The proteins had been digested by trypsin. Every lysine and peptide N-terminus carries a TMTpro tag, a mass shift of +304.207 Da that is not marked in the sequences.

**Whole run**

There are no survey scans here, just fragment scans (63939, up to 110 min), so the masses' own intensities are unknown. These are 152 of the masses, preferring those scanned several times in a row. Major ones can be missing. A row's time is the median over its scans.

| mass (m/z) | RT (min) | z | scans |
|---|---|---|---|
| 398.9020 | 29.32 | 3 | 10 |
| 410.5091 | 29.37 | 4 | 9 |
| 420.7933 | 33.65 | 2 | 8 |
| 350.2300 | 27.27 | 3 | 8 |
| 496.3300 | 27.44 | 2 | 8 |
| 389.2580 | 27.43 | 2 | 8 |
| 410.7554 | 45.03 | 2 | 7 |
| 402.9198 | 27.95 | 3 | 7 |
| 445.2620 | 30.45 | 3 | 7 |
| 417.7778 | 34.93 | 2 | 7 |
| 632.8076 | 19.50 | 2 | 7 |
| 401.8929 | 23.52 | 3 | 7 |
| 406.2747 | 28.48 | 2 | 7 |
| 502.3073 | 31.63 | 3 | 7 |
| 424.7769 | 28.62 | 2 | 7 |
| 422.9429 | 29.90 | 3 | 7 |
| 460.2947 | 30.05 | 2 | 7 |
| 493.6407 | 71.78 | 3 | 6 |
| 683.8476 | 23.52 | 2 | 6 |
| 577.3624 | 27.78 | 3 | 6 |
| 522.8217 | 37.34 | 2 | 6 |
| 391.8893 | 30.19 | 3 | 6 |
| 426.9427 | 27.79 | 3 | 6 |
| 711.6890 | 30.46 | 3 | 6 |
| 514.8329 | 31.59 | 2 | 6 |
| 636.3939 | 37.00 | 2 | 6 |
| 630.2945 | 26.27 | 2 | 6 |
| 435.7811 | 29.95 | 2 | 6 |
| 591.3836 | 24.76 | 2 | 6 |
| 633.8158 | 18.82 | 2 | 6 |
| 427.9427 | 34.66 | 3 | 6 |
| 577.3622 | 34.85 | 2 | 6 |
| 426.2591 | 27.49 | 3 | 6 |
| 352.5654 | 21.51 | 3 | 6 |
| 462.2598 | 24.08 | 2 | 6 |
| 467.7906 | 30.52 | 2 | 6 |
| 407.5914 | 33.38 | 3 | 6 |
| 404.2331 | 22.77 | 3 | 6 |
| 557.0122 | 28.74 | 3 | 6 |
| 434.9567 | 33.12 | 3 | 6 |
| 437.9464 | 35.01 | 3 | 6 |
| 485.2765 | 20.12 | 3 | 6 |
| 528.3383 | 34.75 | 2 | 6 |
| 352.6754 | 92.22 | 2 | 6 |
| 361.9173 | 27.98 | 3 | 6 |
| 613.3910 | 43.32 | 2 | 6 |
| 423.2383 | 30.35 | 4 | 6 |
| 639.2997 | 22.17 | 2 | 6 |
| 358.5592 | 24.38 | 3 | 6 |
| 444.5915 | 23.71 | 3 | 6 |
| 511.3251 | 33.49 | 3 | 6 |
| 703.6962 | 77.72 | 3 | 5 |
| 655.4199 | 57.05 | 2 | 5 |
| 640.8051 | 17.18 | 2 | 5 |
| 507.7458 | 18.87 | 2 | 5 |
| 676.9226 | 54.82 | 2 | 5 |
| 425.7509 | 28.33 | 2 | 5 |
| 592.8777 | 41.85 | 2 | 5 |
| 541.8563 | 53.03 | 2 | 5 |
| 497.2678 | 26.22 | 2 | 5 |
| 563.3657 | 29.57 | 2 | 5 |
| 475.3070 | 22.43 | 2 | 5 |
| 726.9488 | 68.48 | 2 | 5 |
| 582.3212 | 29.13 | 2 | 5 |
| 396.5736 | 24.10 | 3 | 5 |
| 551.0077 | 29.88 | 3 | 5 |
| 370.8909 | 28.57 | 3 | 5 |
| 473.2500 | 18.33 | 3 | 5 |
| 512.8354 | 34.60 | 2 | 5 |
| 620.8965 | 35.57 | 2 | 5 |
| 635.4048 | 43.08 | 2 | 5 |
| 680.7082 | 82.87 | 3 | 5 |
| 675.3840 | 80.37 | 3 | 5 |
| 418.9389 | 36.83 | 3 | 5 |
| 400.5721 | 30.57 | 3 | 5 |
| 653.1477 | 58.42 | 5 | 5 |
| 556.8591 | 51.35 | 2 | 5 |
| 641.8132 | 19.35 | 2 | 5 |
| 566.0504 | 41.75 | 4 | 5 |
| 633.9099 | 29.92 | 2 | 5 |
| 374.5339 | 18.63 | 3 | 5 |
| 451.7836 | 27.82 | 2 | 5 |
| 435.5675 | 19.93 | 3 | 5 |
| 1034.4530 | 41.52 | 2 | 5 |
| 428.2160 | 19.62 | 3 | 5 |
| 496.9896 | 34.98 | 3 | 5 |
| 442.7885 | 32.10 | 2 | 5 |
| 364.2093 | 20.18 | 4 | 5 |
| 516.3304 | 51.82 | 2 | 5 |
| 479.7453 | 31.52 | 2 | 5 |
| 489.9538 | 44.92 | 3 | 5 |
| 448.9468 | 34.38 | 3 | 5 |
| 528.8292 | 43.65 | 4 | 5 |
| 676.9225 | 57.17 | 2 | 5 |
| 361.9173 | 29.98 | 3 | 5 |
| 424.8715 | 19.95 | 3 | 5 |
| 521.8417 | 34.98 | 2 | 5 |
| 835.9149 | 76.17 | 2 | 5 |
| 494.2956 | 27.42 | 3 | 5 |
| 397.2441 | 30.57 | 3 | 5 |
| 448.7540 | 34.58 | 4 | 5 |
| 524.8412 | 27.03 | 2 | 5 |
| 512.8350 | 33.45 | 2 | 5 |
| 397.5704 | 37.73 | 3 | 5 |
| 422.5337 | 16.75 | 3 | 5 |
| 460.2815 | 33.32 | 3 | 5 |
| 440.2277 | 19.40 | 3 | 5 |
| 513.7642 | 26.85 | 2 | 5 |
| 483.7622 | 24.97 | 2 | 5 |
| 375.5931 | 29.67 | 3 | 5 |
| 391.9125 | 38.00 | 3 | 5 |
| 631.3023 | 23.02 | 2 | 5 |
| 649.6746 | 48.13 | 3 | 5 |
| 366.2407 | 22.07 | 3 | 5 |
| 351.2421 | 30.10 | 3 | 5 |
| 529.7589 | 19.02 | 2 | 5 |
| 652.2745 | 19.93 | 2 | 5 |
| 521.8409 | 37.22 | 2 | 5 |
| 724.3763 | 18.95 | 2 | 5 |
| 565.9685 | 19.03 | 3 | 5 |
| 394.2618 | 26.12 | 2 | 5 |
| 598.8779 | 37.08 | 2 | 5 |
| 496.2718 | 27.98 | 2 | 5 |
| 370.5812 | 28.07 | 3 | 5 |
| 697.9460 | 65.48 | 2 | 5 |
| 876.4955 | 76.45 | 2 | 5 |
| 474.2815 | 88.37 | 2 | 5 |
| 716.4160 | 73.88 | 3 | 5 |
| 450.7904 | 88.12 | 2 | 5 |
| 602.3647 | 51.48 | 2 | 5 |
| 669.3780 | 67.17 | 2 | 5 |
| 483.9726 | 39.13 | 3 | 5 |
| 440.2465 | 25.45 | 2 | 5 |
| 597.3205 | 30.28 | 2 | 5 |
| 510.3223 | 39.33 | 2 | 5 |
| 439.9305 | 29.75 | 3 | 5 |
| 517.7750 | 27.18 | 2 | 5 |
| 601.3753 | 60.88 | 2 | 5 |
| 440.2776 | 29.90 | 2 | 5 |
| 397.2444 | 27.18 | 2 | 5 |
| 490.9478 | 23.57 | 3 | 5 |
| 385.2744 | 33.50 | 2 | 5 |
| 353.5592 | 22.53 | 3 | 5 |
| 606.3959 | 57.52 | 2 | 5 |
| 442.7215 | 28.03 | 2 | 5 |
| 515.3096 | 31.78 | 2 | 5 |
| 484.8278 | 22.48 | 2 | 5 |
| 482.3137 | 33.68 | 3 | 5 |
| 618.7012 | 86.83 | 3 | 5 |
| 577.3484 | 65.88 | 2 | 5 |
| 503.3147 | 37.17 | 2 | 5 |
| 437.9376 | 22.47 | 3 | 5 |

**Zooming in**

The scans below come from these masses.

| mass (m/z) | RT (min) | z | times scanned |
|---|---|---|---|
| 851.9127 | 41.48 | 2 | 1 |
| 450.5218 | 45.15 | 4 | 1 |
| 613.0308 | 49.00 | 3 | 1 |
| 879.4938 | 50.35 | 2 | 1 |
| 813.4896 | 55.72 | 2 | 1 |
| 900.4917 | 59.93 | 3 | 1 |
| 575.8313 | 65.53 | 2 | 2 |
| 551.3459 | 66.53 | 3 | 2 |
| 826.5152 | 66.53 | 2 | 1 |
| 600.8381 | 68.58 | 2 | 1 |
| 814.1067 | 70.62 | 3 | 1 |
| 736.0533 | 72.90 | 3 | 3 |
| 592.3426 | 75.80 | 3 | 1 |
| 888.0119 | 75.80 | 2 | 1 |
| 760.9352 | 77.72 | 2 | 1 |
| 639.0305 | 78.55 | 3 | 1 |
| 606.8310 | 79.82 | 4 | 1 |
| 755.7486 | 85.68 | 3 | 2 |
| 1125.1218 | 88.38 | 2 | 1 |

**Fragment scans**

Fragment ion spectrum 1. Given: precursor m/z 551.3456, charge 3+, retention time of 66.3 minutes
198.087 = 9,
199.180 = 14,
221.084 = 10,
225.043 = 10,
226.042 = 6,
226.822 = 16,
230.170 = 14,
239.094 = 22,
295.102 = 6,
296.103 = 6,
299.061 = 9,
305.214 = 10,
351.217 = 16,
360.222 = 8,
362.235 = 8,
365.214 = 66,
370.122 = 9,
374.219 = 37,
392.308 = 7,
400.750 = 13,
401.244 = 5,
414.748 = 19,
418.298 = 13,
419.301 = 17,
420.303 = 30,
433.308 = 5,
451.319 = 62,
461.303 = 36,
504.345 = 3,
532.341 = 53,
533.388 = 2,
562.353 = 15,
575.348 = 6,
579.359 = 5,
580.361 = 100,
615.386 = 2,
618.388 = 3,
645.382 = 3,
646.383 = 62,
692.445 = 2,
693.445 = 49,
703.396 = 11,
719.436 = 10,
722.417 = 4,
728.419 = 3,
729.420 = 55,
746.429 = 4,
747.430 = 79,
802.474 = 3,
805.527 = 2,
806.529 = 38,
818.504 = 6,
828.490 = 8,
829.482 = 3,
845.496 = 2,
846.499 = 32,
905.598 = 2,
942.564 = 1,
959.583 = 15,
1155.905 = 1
Candidate peptides:
1. GVANTVLIEK | 0.99
Ion assignments:
  451.32 y1
  580.36 y2
  693.45 y3
  806.53 y4
  905.60 y5
  362.24 b1
  461.30 b2
  532.34 b3
  646.38 b4
  747.43 b5
  846.50 b6
  959.58 b7
  562.35 y2-H2O
  729.42 b5-H2O
  828.49 b6-H2O
  942.56 b7-NH3
  433.31 a2
  504.35 a3
  618.39 a4
  719.44 a5
  818.50 a6
  305.21 cleaved tag

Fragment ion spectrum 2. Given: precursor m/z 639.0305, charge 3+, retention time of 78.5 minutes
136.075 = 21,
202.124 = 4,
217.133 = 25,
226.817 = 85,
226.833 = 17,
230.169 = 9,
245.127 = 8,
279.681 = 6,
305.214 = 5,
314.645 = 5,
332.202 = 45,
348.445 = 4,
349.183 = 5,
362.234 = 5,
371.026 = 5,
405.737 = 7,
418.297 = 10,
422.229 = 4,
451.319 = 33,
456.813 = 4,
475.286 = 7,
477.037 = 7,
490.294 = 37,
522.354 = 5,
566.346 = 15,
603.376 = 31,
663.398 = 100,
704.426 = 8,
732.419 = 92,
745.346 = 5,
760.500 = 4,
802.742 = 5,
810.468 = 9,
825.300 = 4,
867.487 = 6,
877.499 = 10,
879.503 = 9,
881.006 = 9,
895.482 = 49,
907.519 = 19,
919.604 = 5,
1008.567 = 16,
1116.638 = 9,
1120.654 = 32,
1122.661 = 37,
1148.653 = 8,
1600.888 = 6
Candidate peptides:
1. GQIEYIPFPDK | 0.99
Ion assignments:
  451.32 y1
  566.35 y2
  663.40 y3
  332.20 y3++
  810.47 y4
  405.74 y4++
  907.52 y5
  362.23 b1
  490.29 b2
  603.38 b3
  732.42 b4
  895.48 b5
  1008.57 b6
  704.43 a4
  867.49 a5
  217.13 internal-PF-CO
  245.13 internal-PF
  136.08 immonium Y
  305.21 cleaved tag

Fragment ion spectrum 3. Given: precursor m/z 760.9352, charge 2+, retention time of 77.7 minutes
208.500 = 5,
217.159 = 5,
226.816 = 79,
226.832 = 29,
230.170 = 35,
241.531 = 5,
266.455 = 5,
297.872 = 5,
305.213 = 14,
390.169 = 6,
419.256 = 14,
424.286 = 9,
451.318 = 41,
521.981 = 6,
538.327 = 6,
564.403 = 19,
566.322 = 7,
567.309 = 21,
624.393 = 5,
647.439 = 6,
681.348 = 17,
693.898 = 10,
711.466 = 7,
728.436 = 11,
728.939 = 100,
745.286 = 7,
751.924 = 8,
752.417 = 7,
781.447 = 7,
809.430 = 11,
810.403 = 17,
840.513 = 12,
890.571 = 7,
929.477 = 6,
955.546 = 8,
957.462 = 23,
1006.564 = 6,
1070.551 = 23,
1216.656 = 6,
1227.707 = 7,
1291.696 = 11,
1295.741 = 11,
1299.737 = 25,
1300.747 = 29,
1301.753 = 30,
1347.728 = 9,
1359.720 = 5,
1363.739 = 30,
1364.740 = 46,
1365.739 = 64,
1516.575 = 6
Candidate peptides:
1. NFDEFLK | 0.99
Ion assignments:
  451.32 y1
  564.40 y2
  711.47 y3
  840.51 y4
  955.55 y5
  419.26 b1
  566.32 b2
  681.35 b3
  810.40 b4
  957.46 b5
  1070.55 b6
  538.33 a2
  751.92 p-H2O++
  752.42 p-NH3++
  305.21 cleaved tag

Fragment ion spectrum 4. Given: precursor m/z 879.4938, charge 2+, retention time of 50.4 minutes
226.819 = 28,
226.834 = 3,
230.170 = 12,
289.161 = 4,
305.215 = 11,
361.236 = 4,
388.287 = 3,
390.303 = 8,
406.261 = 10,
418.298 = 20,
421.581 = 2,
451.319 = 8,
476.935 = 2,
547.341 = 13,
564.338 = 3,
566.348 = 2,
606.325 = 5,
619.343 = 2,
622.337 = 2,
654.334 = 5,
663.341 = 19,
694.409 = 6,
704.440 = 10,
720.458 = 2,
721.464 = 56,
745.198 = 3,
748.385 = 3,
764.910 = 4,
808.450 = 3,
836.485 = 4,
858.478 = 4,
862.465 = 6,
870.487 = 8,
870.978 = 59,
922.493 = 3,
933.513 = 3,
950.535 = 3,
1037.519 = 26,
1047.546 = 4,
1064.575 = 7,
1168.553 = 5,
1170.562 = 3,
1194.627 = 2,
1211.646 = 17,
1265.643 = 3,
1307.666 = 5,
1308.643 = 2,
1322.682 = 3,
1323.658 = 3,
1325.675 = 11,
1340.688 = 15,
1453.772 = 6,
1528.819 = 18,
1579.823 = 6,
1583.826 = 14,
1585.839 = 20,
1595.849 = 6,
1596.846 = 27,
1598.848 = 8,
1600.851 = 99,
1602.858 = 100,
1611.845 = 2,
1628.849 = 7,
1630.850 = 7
Candidate peptides:
1. LEFNNDNRK | 0.99
Ion assignments:
  451.32 y1
  721.46 y3
  836.49 y4
  950.54 y5
  1064.58 y6
  1211.65 y7
  606.33 y7++
  1340.69 y8
  418.30 b1
  547.34 b2
  694.41 b3
  808.45 b4
  922.49 b5
  1037.52 b6
  1307.67 b8
  654.33 b8++
  704.44 y3-NH3
  933.51 y5-NH3
  1047.55 y6-NH3
  1194.63 y7-NH3
  1322.68 y8-H2O
  1323.66 y8-NH3
  390.30 a1
  870.49 p-H2O++
  870.98 p-NH3++
  305.22 cleaved tag

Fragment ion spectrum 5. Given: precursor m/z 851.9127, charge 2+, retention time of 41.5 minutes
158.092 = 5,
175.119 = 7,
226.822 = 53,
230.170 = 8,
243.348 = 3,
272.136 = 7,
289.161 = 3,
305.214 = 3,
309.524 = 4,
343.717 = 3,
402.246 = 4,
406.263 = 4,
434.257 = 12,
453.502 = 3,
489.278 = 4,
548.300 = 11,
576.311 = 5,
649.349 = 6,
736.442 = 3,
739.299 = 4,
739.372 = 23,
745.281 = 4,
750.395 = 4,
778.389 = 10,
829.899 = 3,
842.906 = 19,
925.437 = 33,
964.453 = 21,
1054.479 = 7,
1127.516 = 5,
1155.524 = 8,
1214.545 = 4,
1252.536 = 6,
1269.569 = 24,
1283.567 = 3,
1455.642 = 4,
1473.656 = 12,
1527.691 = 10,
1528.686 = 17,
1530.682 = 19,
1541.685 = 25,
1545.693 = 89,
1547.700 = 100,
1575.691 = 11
Candidate peptides:
1. ENTEGEYSSLGGR | 0.99
Ion assignments:
  175.12 y1
  289.16 y3
  402.25 y4
  489.28 y5
  576.31 y6
  739.37 y7
  925.44 y9
  1054.48 y10
  1155.52 y11
  1269.57 y12
  434.26 b1
  548.30 b2
  649.35 b3
  778.39 b4
  964.45 b6
  1127.52 b7
  1214.55 b8
  158.09 y1-NH3
  272.14 y3-NH3
  1252.54 y12-NH3
  1283.57 b9-H2O
  406.26 a1
  750.40 a4
  842.91 p-H2O++
  305.21 cleaved tag

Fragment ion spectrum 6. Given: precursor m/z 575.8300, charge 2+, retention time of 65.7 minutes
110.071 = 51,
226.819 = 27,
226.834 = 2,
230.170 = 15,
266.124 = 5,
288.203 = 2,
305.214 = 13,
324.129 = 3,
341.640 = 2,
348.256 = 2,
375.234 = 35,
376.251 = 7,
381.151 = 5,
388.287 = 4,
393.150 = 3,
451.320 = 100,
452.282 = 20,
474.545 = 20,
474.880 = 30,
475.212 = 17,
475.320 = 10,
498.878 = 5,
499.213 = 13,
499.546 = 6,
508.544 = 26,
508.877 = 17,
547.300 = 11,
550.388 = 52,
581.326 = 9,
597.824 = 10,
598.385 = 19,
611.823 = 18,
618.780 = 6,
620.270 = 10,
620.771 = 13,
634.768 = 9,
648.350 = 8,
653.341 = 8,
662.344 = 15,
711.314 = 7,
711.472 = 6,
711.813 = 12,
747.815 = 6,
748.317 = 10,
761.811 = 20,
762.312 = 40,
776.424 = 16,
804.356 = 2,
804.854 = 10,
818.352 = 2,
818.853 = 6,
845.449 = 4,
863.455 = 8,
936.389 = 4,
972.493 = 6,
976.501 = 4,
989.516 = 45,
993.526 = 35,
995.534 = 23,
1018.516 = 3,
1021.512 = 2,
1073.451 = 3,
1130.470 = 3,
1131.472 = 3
Candidate peptides:
1. AVWDSLR | 0.85
2. anything else | 0.15
Ion assignments:
  288.20 y2
  375.23 y3
  376.25 b1
  475.32 b2
  776.42 b4
  863.46 b5
  845.45 b5-H2O
  348.26 a1
  305.21 cleaved tag

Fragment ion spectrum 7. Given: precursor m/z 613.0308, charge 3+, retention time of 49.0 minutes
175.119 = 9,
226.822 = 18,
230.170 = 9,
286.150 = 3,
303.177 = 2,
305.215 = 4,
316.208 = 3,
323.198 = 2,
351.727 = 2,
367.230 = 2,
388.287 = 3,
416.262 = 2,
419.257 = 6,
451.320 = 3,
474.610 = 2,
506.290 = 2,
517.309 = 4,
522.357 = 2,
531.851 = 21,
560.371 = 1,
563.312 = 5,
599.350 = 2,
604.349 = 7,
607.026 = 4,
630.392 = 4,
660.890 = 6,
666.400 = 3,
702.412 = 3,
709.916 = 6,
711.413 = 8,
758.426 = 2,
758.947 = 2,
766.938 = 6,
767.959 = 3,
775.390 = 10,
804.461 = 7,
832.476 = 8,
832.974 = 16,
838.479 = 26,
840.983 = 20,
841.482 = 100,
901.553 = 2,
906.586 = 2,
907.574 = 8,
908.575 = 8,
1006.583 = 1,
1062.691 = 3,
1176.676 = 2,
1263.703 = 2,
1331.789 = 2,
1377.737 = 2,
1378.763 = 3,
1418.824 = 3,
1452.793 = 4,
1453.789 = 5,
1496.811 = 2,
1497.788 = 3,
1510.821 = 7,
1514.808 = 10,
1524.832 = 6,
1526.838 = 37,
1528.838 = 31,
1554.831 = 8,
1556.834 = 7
Candidate peptides:
1. NSGPDKLTLQR | 0.99
Ion assignments:
  175.12 y1
  303.18 y2
  416.26 y3
  517.31 y4
  630.39 y5
  1062.69 y6
  531.85 y6++
  1331.79 y9
  666.40 y9++
  1418.82 y10
  709.92 y10++
  419.26 b1
  506.29 b2
  563.31 b3
  775.39 b5
  604.35 b6++
  660.89 b7++
  711.41 b8++
  767.96 b9++
  286.15 y2-NH3
  702.41 b8-H2O++
  758.95 b9-H2O++
  607.03 p-H2O+++
  305.22 cleaved tag

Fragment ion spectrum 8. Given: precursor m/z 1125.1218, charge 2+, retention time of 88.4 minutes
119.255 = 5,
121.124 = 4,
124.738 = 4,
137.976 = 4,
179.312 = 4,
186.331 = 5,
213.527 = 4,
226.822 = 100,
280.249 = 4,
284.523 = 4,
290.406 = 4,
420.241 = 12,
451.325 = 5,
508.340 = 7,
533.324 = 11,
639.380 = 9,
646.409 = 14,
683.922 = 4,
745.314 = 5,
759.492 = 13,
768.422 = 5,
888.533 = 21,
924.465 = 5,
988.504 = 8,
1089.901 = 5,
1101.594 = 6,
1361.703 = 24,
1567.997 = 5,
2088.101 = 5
Candidate peptides:
1. DILLEPYLGYEMGK | 0.99
Ion assignments:
  508.34 y2
  639.38 y3
  768.42 y4
  988.50 y6
  1101.59 y7
  1361.70 y9
  420.24 b1
  533.32 b2
  646.41 b3
  759.49 b4
  888.53 b5

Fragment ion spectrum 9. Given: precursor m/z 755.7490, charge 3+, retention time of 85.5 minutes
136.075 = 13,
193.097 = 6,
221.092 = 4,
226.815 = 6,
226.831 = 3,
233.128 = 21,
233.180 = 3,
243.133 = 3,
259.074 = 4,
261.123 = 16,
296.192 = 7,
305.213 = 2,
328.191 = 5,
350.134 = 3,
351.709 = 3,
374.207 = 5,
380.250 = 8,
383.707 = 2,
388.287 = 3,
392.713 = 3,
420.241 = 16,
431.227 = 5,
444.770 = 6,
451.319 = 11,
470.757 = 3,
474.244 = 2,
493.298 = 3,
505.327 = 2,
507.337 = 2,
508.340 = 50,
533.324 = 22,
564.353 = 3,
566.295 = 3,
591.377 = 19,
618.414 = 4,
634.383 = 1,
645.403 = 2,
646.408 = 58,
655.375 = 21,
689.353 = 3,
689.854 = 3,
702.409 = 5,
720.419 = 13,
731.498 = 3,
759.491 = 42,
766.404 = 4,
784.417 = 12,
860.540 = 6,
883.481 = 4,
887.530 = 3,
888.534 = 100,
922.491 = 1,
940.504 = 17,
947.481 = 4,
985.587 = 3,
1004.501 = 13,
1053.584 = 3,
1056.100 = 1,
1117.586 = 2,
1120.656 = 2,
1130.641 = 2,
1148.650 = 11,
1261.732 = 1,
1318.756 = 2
Relative to scan 8, the neutral mass is about 16.00 Da heavier. Shared peaks include that scan's b1, b2, b3, b4, b5 and y2. Shifted by that mass: scan 8's y3 to 655.38, y4 to 784.42, y6 to 1004.50, y7 to 1117.59.
Candidate peptides:
1. DILLEPYLGYEM(ox)GK | 0.99
Ion assignments:
  451.32 y1
  508.34 y2
  655.38 y3
  328.19 y3++
  784.42 y4
  392.71 y4++
  947.48 y5
  474.24 y5++
  1004.50 y6
  1117.59 y7
  689.35 y9++
  420.24 b1
  533.32 b2
  646.41 b3
  759.49 b4
  888.53 b5
  985.59 b6
  1148.65 b7
  1261.73 b8
  1318.76 b9
  591.38 y3-CH4SO
  296.19 y3-CH4SO++
  720.42 y4-CH4SO
  766.40 y4-H2O
  383.71 y4-H2O++
  883.48 y5-CH4SO
  940.50 y6-CH4SO
  1053.58 y7-CH4SO
  1130.64 b7-H2O
  505.33 a2
  618.41 a3
  731.50 a4
  860.54 a5
  1120.66 a7
  193.10 internal-GY-CO
  221.09 internal-GY
  233.13 internal-PY-CO
  243.13 internal-LE
  261.12 internal-PY
  350.13 internal-GYE
  374.21 internal-PYL
  431.23 internal-PYLG
  136.08 immonium Y
  305.21 cleaved tag
  689.85 y9++ isotope

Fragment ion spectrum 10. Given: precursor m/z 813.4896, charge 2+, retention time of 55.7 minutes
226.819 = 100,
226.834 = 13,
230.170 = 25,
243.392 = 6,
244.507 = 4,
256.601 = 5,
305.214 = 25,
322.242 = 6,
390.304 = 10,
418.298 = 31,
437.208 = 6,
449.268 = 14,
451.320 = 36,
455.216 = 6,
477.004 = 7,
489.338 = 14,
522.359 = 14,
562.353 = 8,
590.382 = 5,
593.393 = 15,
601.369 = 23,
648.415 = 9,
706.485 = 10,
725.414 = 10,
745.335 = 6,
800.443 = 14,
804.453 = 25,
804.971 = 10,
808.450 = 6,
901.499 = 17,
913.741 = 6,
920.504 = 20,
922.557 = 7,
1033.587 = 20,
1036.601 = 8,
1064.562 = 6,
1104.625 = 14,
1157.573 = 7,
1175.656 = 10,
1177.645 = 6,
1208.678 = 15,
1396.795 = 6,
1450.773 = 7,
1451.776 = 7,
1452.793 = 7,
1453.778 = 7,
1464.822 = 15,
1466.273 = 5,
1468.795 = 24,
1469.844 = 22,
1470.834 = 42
Candidate peptides:
1. IATNSELAAK | 0.99
Ion assignments:
  451.32 y1
  522.36 y2
  593.39 y3
  706.49 y4
  922.56 y6
  1036.60 y7
  1208.68 y9
  418.30 b1
  489.34 b2
  590.38 b3
  920.50 b6
  1033.59 b7
  1104.63 b8
  1175.66 b9
  390.30 a1
  804.97 p-NH3++
  305.21 cleaved tag

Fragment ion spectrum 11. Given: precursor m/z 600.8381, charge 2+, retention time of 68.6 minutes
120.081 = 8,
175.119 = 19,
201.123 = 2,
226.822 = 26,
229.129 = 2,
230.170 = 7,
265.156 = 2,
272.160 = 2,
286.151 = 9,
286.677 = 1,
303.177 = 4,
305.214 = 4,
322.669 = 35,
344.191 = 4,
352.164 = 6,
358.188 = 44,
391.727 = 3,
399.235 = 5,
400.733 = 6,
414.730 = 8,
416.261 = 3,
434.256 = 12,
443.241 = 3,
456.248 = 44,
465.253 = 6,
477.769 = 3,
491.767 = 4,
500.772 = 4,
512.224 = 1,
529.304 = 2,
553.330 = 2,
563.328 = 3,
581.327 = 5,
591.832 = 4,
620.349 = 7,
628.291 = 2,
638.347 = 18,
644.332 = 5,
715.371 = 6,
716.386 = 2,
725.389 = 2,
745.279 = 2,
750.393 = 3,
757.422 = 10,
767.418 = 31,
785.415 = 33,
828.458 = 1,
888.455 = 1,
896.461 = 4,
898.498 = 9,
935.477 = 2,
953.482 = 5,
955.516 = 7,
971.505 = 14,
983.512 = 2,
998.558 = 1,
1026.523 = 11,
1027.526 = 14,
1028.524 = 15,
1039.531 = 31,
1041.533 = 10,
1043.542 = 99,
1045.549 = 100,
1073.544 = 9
Candidate peptides:
1. EFGFIGAR | 0.99
Ion assignments:
  175.12 y1
  303.18 y3
  416.26 y4
  563.33 y5
  620.35 y6
  767.42 y7
  434.26 b1
  581.33 b2
  638.35 b3
  785.42 b4
  898.50 b5
  955.52 b6
  229.13 y2-NH3
  286.15 y3-NH3
  399.24 y4-NH3
  750.39 y7-NH3
  553.33 a2
  757.42 a4
  591.83 p-H2O++
  352.16 internal-FGF
  120.08 immonium F
  305.21 cleaved tag

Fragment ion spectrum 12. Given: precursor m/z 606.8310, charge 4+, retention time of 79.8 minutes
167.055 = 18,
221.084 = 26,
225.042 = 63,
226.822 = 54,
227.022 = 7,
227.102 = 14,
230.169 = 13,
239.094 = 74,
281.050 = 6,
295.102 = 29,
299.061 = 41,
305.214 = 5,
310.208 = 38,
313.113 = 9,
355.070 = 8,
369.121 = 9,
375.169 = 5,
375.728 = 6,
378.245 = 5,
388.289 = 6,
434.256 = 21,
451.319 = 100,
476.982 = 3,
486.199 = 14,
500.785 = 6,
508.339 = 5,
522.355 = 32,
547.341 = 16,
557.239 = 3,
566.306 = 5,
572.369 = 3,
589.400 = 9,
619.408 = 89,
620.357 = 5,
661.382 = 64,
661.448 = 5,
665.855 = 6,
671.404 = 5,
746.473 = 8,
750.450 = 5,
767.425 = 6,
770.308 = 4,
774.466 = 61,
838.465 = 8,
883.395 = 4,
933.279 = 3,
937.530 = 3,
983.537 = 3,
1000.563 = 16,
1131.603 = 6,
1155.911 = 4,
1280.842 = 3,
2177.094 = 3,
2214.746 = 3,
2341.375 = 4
Candidate peptides:
1. EINLPEMQAGSSIMPAK | 0.99
Ion assignments:
  451.32 y1
  522.36 y2
  619.41 y3
  310.21 y3++
  750.45 y4
  375.73 y4++
  434.26 b1
  547.34 b2
  661.38 b3
  774.47 b4
  1000.56 b6
  1131.60 b7
  983.54 b6-NH3
  746.47 a4
  227.10 internal-PE
  486.20 internal-PEMQ
  557.24 internal-PEMQA
  305.21 cleaved tag

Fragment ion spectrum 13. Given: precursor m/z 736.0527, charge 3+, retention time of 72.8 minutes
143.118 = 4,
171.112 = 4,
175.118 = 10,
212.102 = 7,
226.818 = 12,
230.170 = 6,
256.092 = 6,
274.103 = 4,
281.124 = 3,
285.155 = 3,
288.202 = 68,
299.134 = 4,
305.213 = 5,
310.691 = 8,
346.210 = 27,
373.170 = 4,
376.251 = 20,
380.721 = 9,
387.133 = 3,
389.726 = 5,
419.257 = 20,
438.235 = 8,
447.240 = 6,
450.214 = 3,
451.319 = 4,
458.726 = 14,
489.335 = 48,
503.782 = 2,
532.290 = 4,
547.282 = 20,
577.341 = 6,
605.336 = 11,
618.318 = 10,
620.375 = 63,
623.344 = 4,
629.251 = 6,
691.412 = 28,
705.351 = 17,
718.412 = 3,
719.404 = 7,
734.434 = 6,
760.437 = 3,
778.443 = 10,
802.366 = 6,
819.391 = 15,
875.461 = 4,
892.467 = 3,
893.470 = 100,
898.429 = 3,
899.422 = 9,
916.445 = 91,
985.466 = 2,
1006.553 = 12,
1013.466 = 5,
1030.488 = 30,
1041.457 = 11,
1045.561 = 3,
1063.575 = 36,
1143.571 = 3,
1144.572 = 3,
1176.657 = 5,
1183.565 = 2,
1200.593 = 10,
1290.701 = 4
Candidate peptides:
1. AIMASDLGLNPNSAGSDIR | 0.99
Ion assignments:
  175.12 y1
  288.20 y2
  547.28 y5
  618.32 y6
  705.35 y7
  819.39 y8
  916.45 y9
  458.73 y9++
  1030.49 y10
  1143.57 y11
  1200.59 y12
  376.25 b1
  489.34 b2
  620.38 b3
  691.41 b4
  778.44 b5
  893.47 b6
  1006.55 b7
  1063.58 b8
  1176.66 b9
  1290.70 b10
  802.37 y8-NH3
  898.43 y9-H2O
  899.42 y9-NH3
  450.21 y9-NH3++
  1013.47 y10-NH3
  1183.57 y12-NH3
  760.44 b5-H2O
  875.46 b6-H2O
  1045.56 b8-H2O
  143.12 internal-LG-CO
  171.11 internal-LG
  212.10 internal-NP
  256.09 internal-ASD-H2O
  274.10 internal-ASD
  281.12 internal-PNS-H2O
  285.16 internal-GLN
  299.13 internal-PNS
  373.17 internal-SDLG
  305.21 cleaved tag
  1144.57 y11 isotope

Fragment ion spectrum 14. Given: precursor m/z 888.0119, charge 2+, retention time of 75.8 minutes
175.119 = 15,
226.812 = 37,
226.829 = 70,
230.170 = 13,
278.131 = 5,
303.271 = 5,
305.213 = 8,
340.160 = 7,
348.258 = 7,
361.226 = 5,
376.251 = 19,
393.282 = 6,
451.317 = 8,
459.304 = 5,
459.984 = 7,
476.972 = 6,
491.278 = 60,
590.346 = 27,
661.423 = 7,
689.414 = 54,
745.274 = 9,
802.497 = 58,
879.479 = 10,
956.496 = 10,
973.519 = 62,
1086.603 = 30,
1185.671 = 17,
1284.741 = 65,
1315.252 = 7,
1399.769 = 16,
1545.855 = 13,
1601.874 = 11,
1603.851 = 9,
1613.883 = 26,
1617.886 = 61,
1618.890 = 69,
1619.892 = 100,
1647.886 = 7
Candidate peptides:
1. ADVVLPNQFQALR | 0.99
Ion assignments:
  175.12 y1
  973.52 y8
  1086.60 y9
  1185.67 y10
  1284.74 y11
  1399.77 y12
  376.25 b1
  491.28 b2
  590.35 b3
  689.41 b4
  802.50 b5
  956.50 y8-NH3
  348.26 a1
  661.42 a4
  340.16 internal-PNQ
  305.21 cleaved tag

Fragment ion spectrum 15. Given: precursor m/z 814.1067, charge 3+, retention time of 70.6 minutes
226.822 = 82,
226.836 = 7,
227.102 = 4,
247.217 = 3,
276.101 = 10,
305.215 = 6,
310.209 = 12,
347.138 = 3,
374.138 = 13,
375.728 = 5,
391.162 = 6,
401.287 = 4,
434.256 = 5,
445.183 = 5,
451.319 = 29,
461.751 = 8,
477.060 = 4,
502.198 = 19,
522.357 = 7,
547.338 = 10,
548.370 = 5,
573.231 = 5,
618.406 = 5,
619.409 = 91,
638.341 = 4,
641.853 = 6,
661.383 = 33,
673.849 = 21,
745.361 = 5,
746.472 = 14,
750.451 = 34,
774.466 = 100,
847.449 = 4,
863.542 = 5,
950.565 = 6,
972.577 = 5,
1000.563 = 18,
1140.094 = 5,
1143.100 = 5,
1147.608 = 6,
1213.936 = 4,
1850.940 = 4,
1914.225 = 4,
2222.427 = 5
Compared with scan 12, this peptide measures about 16.00 Da heavier. Recurring here: that scan's b4, b6, y1, y2, y3, y3++, y4 and y4++. Shifted by that mass: that scan's b7 to 1147.61.
Candidate peptides:
1. EINLPEM(ox)QAGSSIMPAK | 0.99
Ion assignments:
  451.32 y1
  522.36 y2
  619.41 y3
  310.21 y3++
  750.45 y4
  375.73 y4++
  950.57 y6
  434.26 b1
  547.34 b2
  661.38 b3
  774.47 b4
  1000.56 b6
  1147.61 b7
  746.47 a4
  227.10 internal-PE
  276.10 internal-M(ox)Q
  347.14 internal-M(ox)QA
  374.14 internal-PEM(ox)
  502.20 internal-PEM(ox)Q
  573.23 internal-PEM(ox)QA
  305.22 cleaved tag

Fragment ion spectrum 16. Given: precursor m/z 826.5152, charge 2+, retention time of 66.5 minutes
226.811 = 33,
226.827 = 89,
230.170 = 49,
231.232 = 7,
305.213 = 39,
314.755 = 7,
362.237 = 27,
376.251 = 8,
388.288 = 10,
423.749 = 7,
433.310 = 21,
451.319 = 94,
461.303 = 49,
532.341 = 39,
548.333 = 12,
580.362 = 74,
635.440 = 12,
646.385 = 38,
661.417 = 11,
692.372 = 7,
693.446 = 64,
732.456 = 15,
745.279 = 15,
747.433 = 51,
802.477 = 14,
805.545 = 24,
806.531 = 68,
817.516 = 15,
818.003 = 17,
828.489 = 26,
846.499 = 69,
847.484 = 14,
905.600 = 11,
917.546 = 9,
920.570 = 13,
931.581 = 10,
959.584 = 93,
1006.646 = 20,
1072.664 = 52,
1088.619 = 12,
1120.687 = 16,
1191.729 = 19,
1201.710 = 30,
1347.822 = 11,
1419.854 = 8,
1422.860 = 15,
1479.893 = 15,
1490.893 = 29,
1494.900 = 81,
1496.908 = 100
Same neutral mass as scan 1, at another charge and at about the same time. Shared peaks include scan 1's b5, b6, b7, y1, y2, y3, y4 and y5.
Candidate peptides:
1. GVANTVLIEK | 0.99
Ion assignments:
  451.32 y1
  580.36 y2
  693.45 y3
  806.53 y4
  905.60 y5
  1006.65 y6
  1120.69 y7
  1191.73 y8
  362.24 b1
  461.30 b2
  532.34 b3
  646.39 b4
  747.43 b5
  846.50 b6
  959.58 b7
  1072.66 b8
  1201.71 b9
  828.49 b6-H2O
  433.31 a2
  817.52 p-H2O++
  818.00 p-NH3++
  305.21 cleaved tag

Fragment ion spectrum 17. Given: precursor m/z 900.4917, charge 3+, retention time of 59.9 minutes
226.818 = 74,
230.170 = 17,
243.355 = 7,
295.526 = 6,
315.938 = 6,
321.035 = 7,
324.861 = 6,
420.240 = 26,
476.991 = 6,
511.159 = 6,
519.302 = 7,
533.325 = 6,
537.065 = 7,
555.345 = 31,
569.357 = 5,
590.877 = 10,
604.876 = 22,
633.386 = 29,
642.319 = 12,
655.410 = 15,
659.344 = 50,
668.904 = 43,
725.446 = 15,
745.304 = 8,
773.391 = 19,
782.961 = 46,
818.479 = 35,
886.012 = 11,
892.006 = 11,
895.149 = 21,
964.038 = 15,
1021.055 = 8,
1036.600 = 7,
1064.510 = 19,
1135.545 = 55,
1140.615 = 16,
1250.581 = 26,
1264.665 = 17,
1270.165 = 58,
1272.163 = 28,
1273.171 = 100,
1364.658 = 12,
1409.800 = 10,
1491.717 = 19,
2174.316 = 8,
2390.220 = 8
Candidate peptides:
1. DIKGSVGAIDAYQNPGSATAR | 0.99
Ion assignments:
  659.34 y7
  773.39 y8
  1064.51 y10
  1135.55 y11
  1250.58 y12
  1491.72 y15
  1140.62 y20++
  420.24 b1
  533.33 b2
  555.35 b5++
  604.88 b6++
  633.39 b7++
  668.90 b8++
  725.45 b9++
  782.96 b10++
  818.48 b11++
  964.04 b13++
  1021.06 b14++
  642.32 y7-NH3

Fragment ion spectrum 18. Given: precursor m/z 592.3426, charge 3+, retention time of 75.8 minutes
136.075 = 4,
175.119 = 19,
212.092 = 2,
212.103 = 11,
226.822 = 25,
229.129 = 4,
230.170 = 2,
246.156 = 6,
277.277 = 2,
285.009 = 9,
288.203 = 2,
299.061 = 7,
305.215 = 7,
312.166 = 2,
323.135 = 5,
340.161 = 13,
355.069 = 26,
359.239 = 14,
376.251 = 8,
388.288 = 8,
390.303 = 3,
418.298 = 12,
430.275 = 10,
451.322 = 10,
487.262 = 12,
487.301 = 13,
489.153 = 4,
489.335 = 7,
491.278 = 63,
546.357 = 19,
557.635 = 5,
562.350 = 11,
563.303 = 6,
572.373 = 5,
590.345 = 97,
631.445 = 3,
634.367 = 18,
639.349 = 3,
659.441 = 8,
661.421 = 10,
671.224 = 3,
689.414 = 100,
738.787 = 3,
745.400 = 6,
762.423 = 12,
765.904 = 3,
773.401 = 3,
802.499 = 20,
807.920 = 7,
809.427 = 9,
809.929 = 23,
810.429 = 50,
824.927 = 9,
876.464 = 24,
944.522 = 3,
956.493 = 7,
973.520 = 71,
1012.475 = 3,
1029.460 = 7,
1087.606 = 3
The same neutral mass as scan 14, in a different charge state and at about the same time. Shared peaks include scan 14's b1, b2, b3, b4, b5, y1 and y8.
Candidate peptides:
1. ADVVLPNQFQALR | 0.99
Ion assignments:
  175.12 y1
  288.20 y2
  359.24 y3
  487.30 y4
  634.37 y5
  762.42 y6
  876.46 y7
  973.52 y8
  487.26 y8++
  376.25 b1
  491.28 b2
  590.35 b3
  689.41 b4
  802.50 b5
  745.40 y6-NH3
  956.49 y8-NH3
  562.35 a3
  661.42 a4
  212.10 internal-PN
  340.16 internal-PNQ
  305.22 cleaved tag

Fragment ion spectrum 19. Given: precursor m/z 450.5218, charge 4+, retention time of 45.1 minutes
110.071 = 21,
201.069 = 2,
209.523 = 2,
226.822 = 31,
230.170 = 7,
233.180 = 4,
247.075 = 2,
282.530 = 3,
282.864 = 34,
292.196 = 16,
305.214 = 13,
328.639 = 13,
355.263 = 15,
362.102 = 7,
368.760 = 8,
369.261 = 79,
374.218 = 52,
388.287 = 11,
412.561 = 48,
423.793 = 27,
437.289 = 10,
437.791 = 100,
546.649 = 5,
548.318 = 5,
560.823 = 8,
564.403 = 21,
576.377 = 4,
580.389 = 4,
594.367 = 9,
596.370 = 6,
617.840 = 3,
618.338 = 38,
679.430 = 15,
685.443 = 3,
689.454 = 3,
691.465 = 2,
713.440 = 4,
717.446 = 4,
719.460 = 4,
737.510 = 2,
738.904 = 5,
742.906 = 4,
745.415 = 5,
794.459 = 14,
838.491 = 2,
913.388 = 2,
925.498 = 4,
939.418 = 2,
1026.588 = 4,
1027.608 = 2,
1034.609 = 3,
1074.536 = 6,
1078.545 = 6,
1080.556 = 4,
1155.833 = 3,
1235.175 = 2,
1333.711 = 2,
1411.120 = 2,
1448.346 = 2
Candidate peptides:
1. KHMDDLK | 0.98
Ion assignments:
  564.40 y2
  679.43 y3
  794.46 y4
  925.50 y5
  737.51 b1
  369.26 b1++
  437.79 b2++
  292.20 b2+++
  560.82 b4++
  374.22 b4+++
  618.34 b5++
  412.56 b5+++
  247.08 internal-MD
  362.10 internal-MDD
  110.07 immonium H
  305.21 cleaved tag

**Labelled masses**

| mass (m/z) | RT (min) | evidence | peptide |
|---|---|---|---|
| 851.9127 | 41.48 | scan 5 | ENTEGEYSSLGGR |
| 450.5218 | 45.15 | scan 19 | KHMDDLK |
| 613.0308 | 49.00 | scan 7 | NSGPDKLTLQR |
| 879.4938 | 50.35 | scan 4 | LEFNNDNRK |
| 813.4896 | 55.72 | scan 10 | IATNSELAAK |
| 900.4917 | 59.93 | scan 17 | DIKGSVGAIDAYQNPGSATAR |
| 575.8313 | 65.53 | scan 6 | AVWDSLR |
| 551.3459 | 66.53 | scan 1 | GVANTVLIEK |
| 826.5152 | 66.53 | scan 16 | GVANTVLIEK |
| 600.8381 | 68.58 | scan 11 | EFGFIGAR |
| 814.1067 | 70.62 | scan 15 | EINLPEM(ox)QAGSSIMPAK |
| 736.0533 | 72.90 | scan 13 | AIMASDLGLNPNSAGSDIR |
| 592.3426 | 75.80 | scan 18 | ADVVLPNQFQALR |
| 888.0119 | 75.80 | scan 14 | ADVVLPNQFQALR |
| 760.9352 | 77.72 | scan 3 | NFDEFLK |
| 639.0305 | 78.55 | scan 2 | GQIEYIPFPDK |
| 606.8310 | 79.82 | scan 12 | EINLPEMQAGSSIMPAK |
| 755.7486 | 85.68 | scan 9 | DILLEPYLGYEM(ox)GK |
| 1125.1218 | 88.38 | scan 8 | DILLEPYLGYEMGK |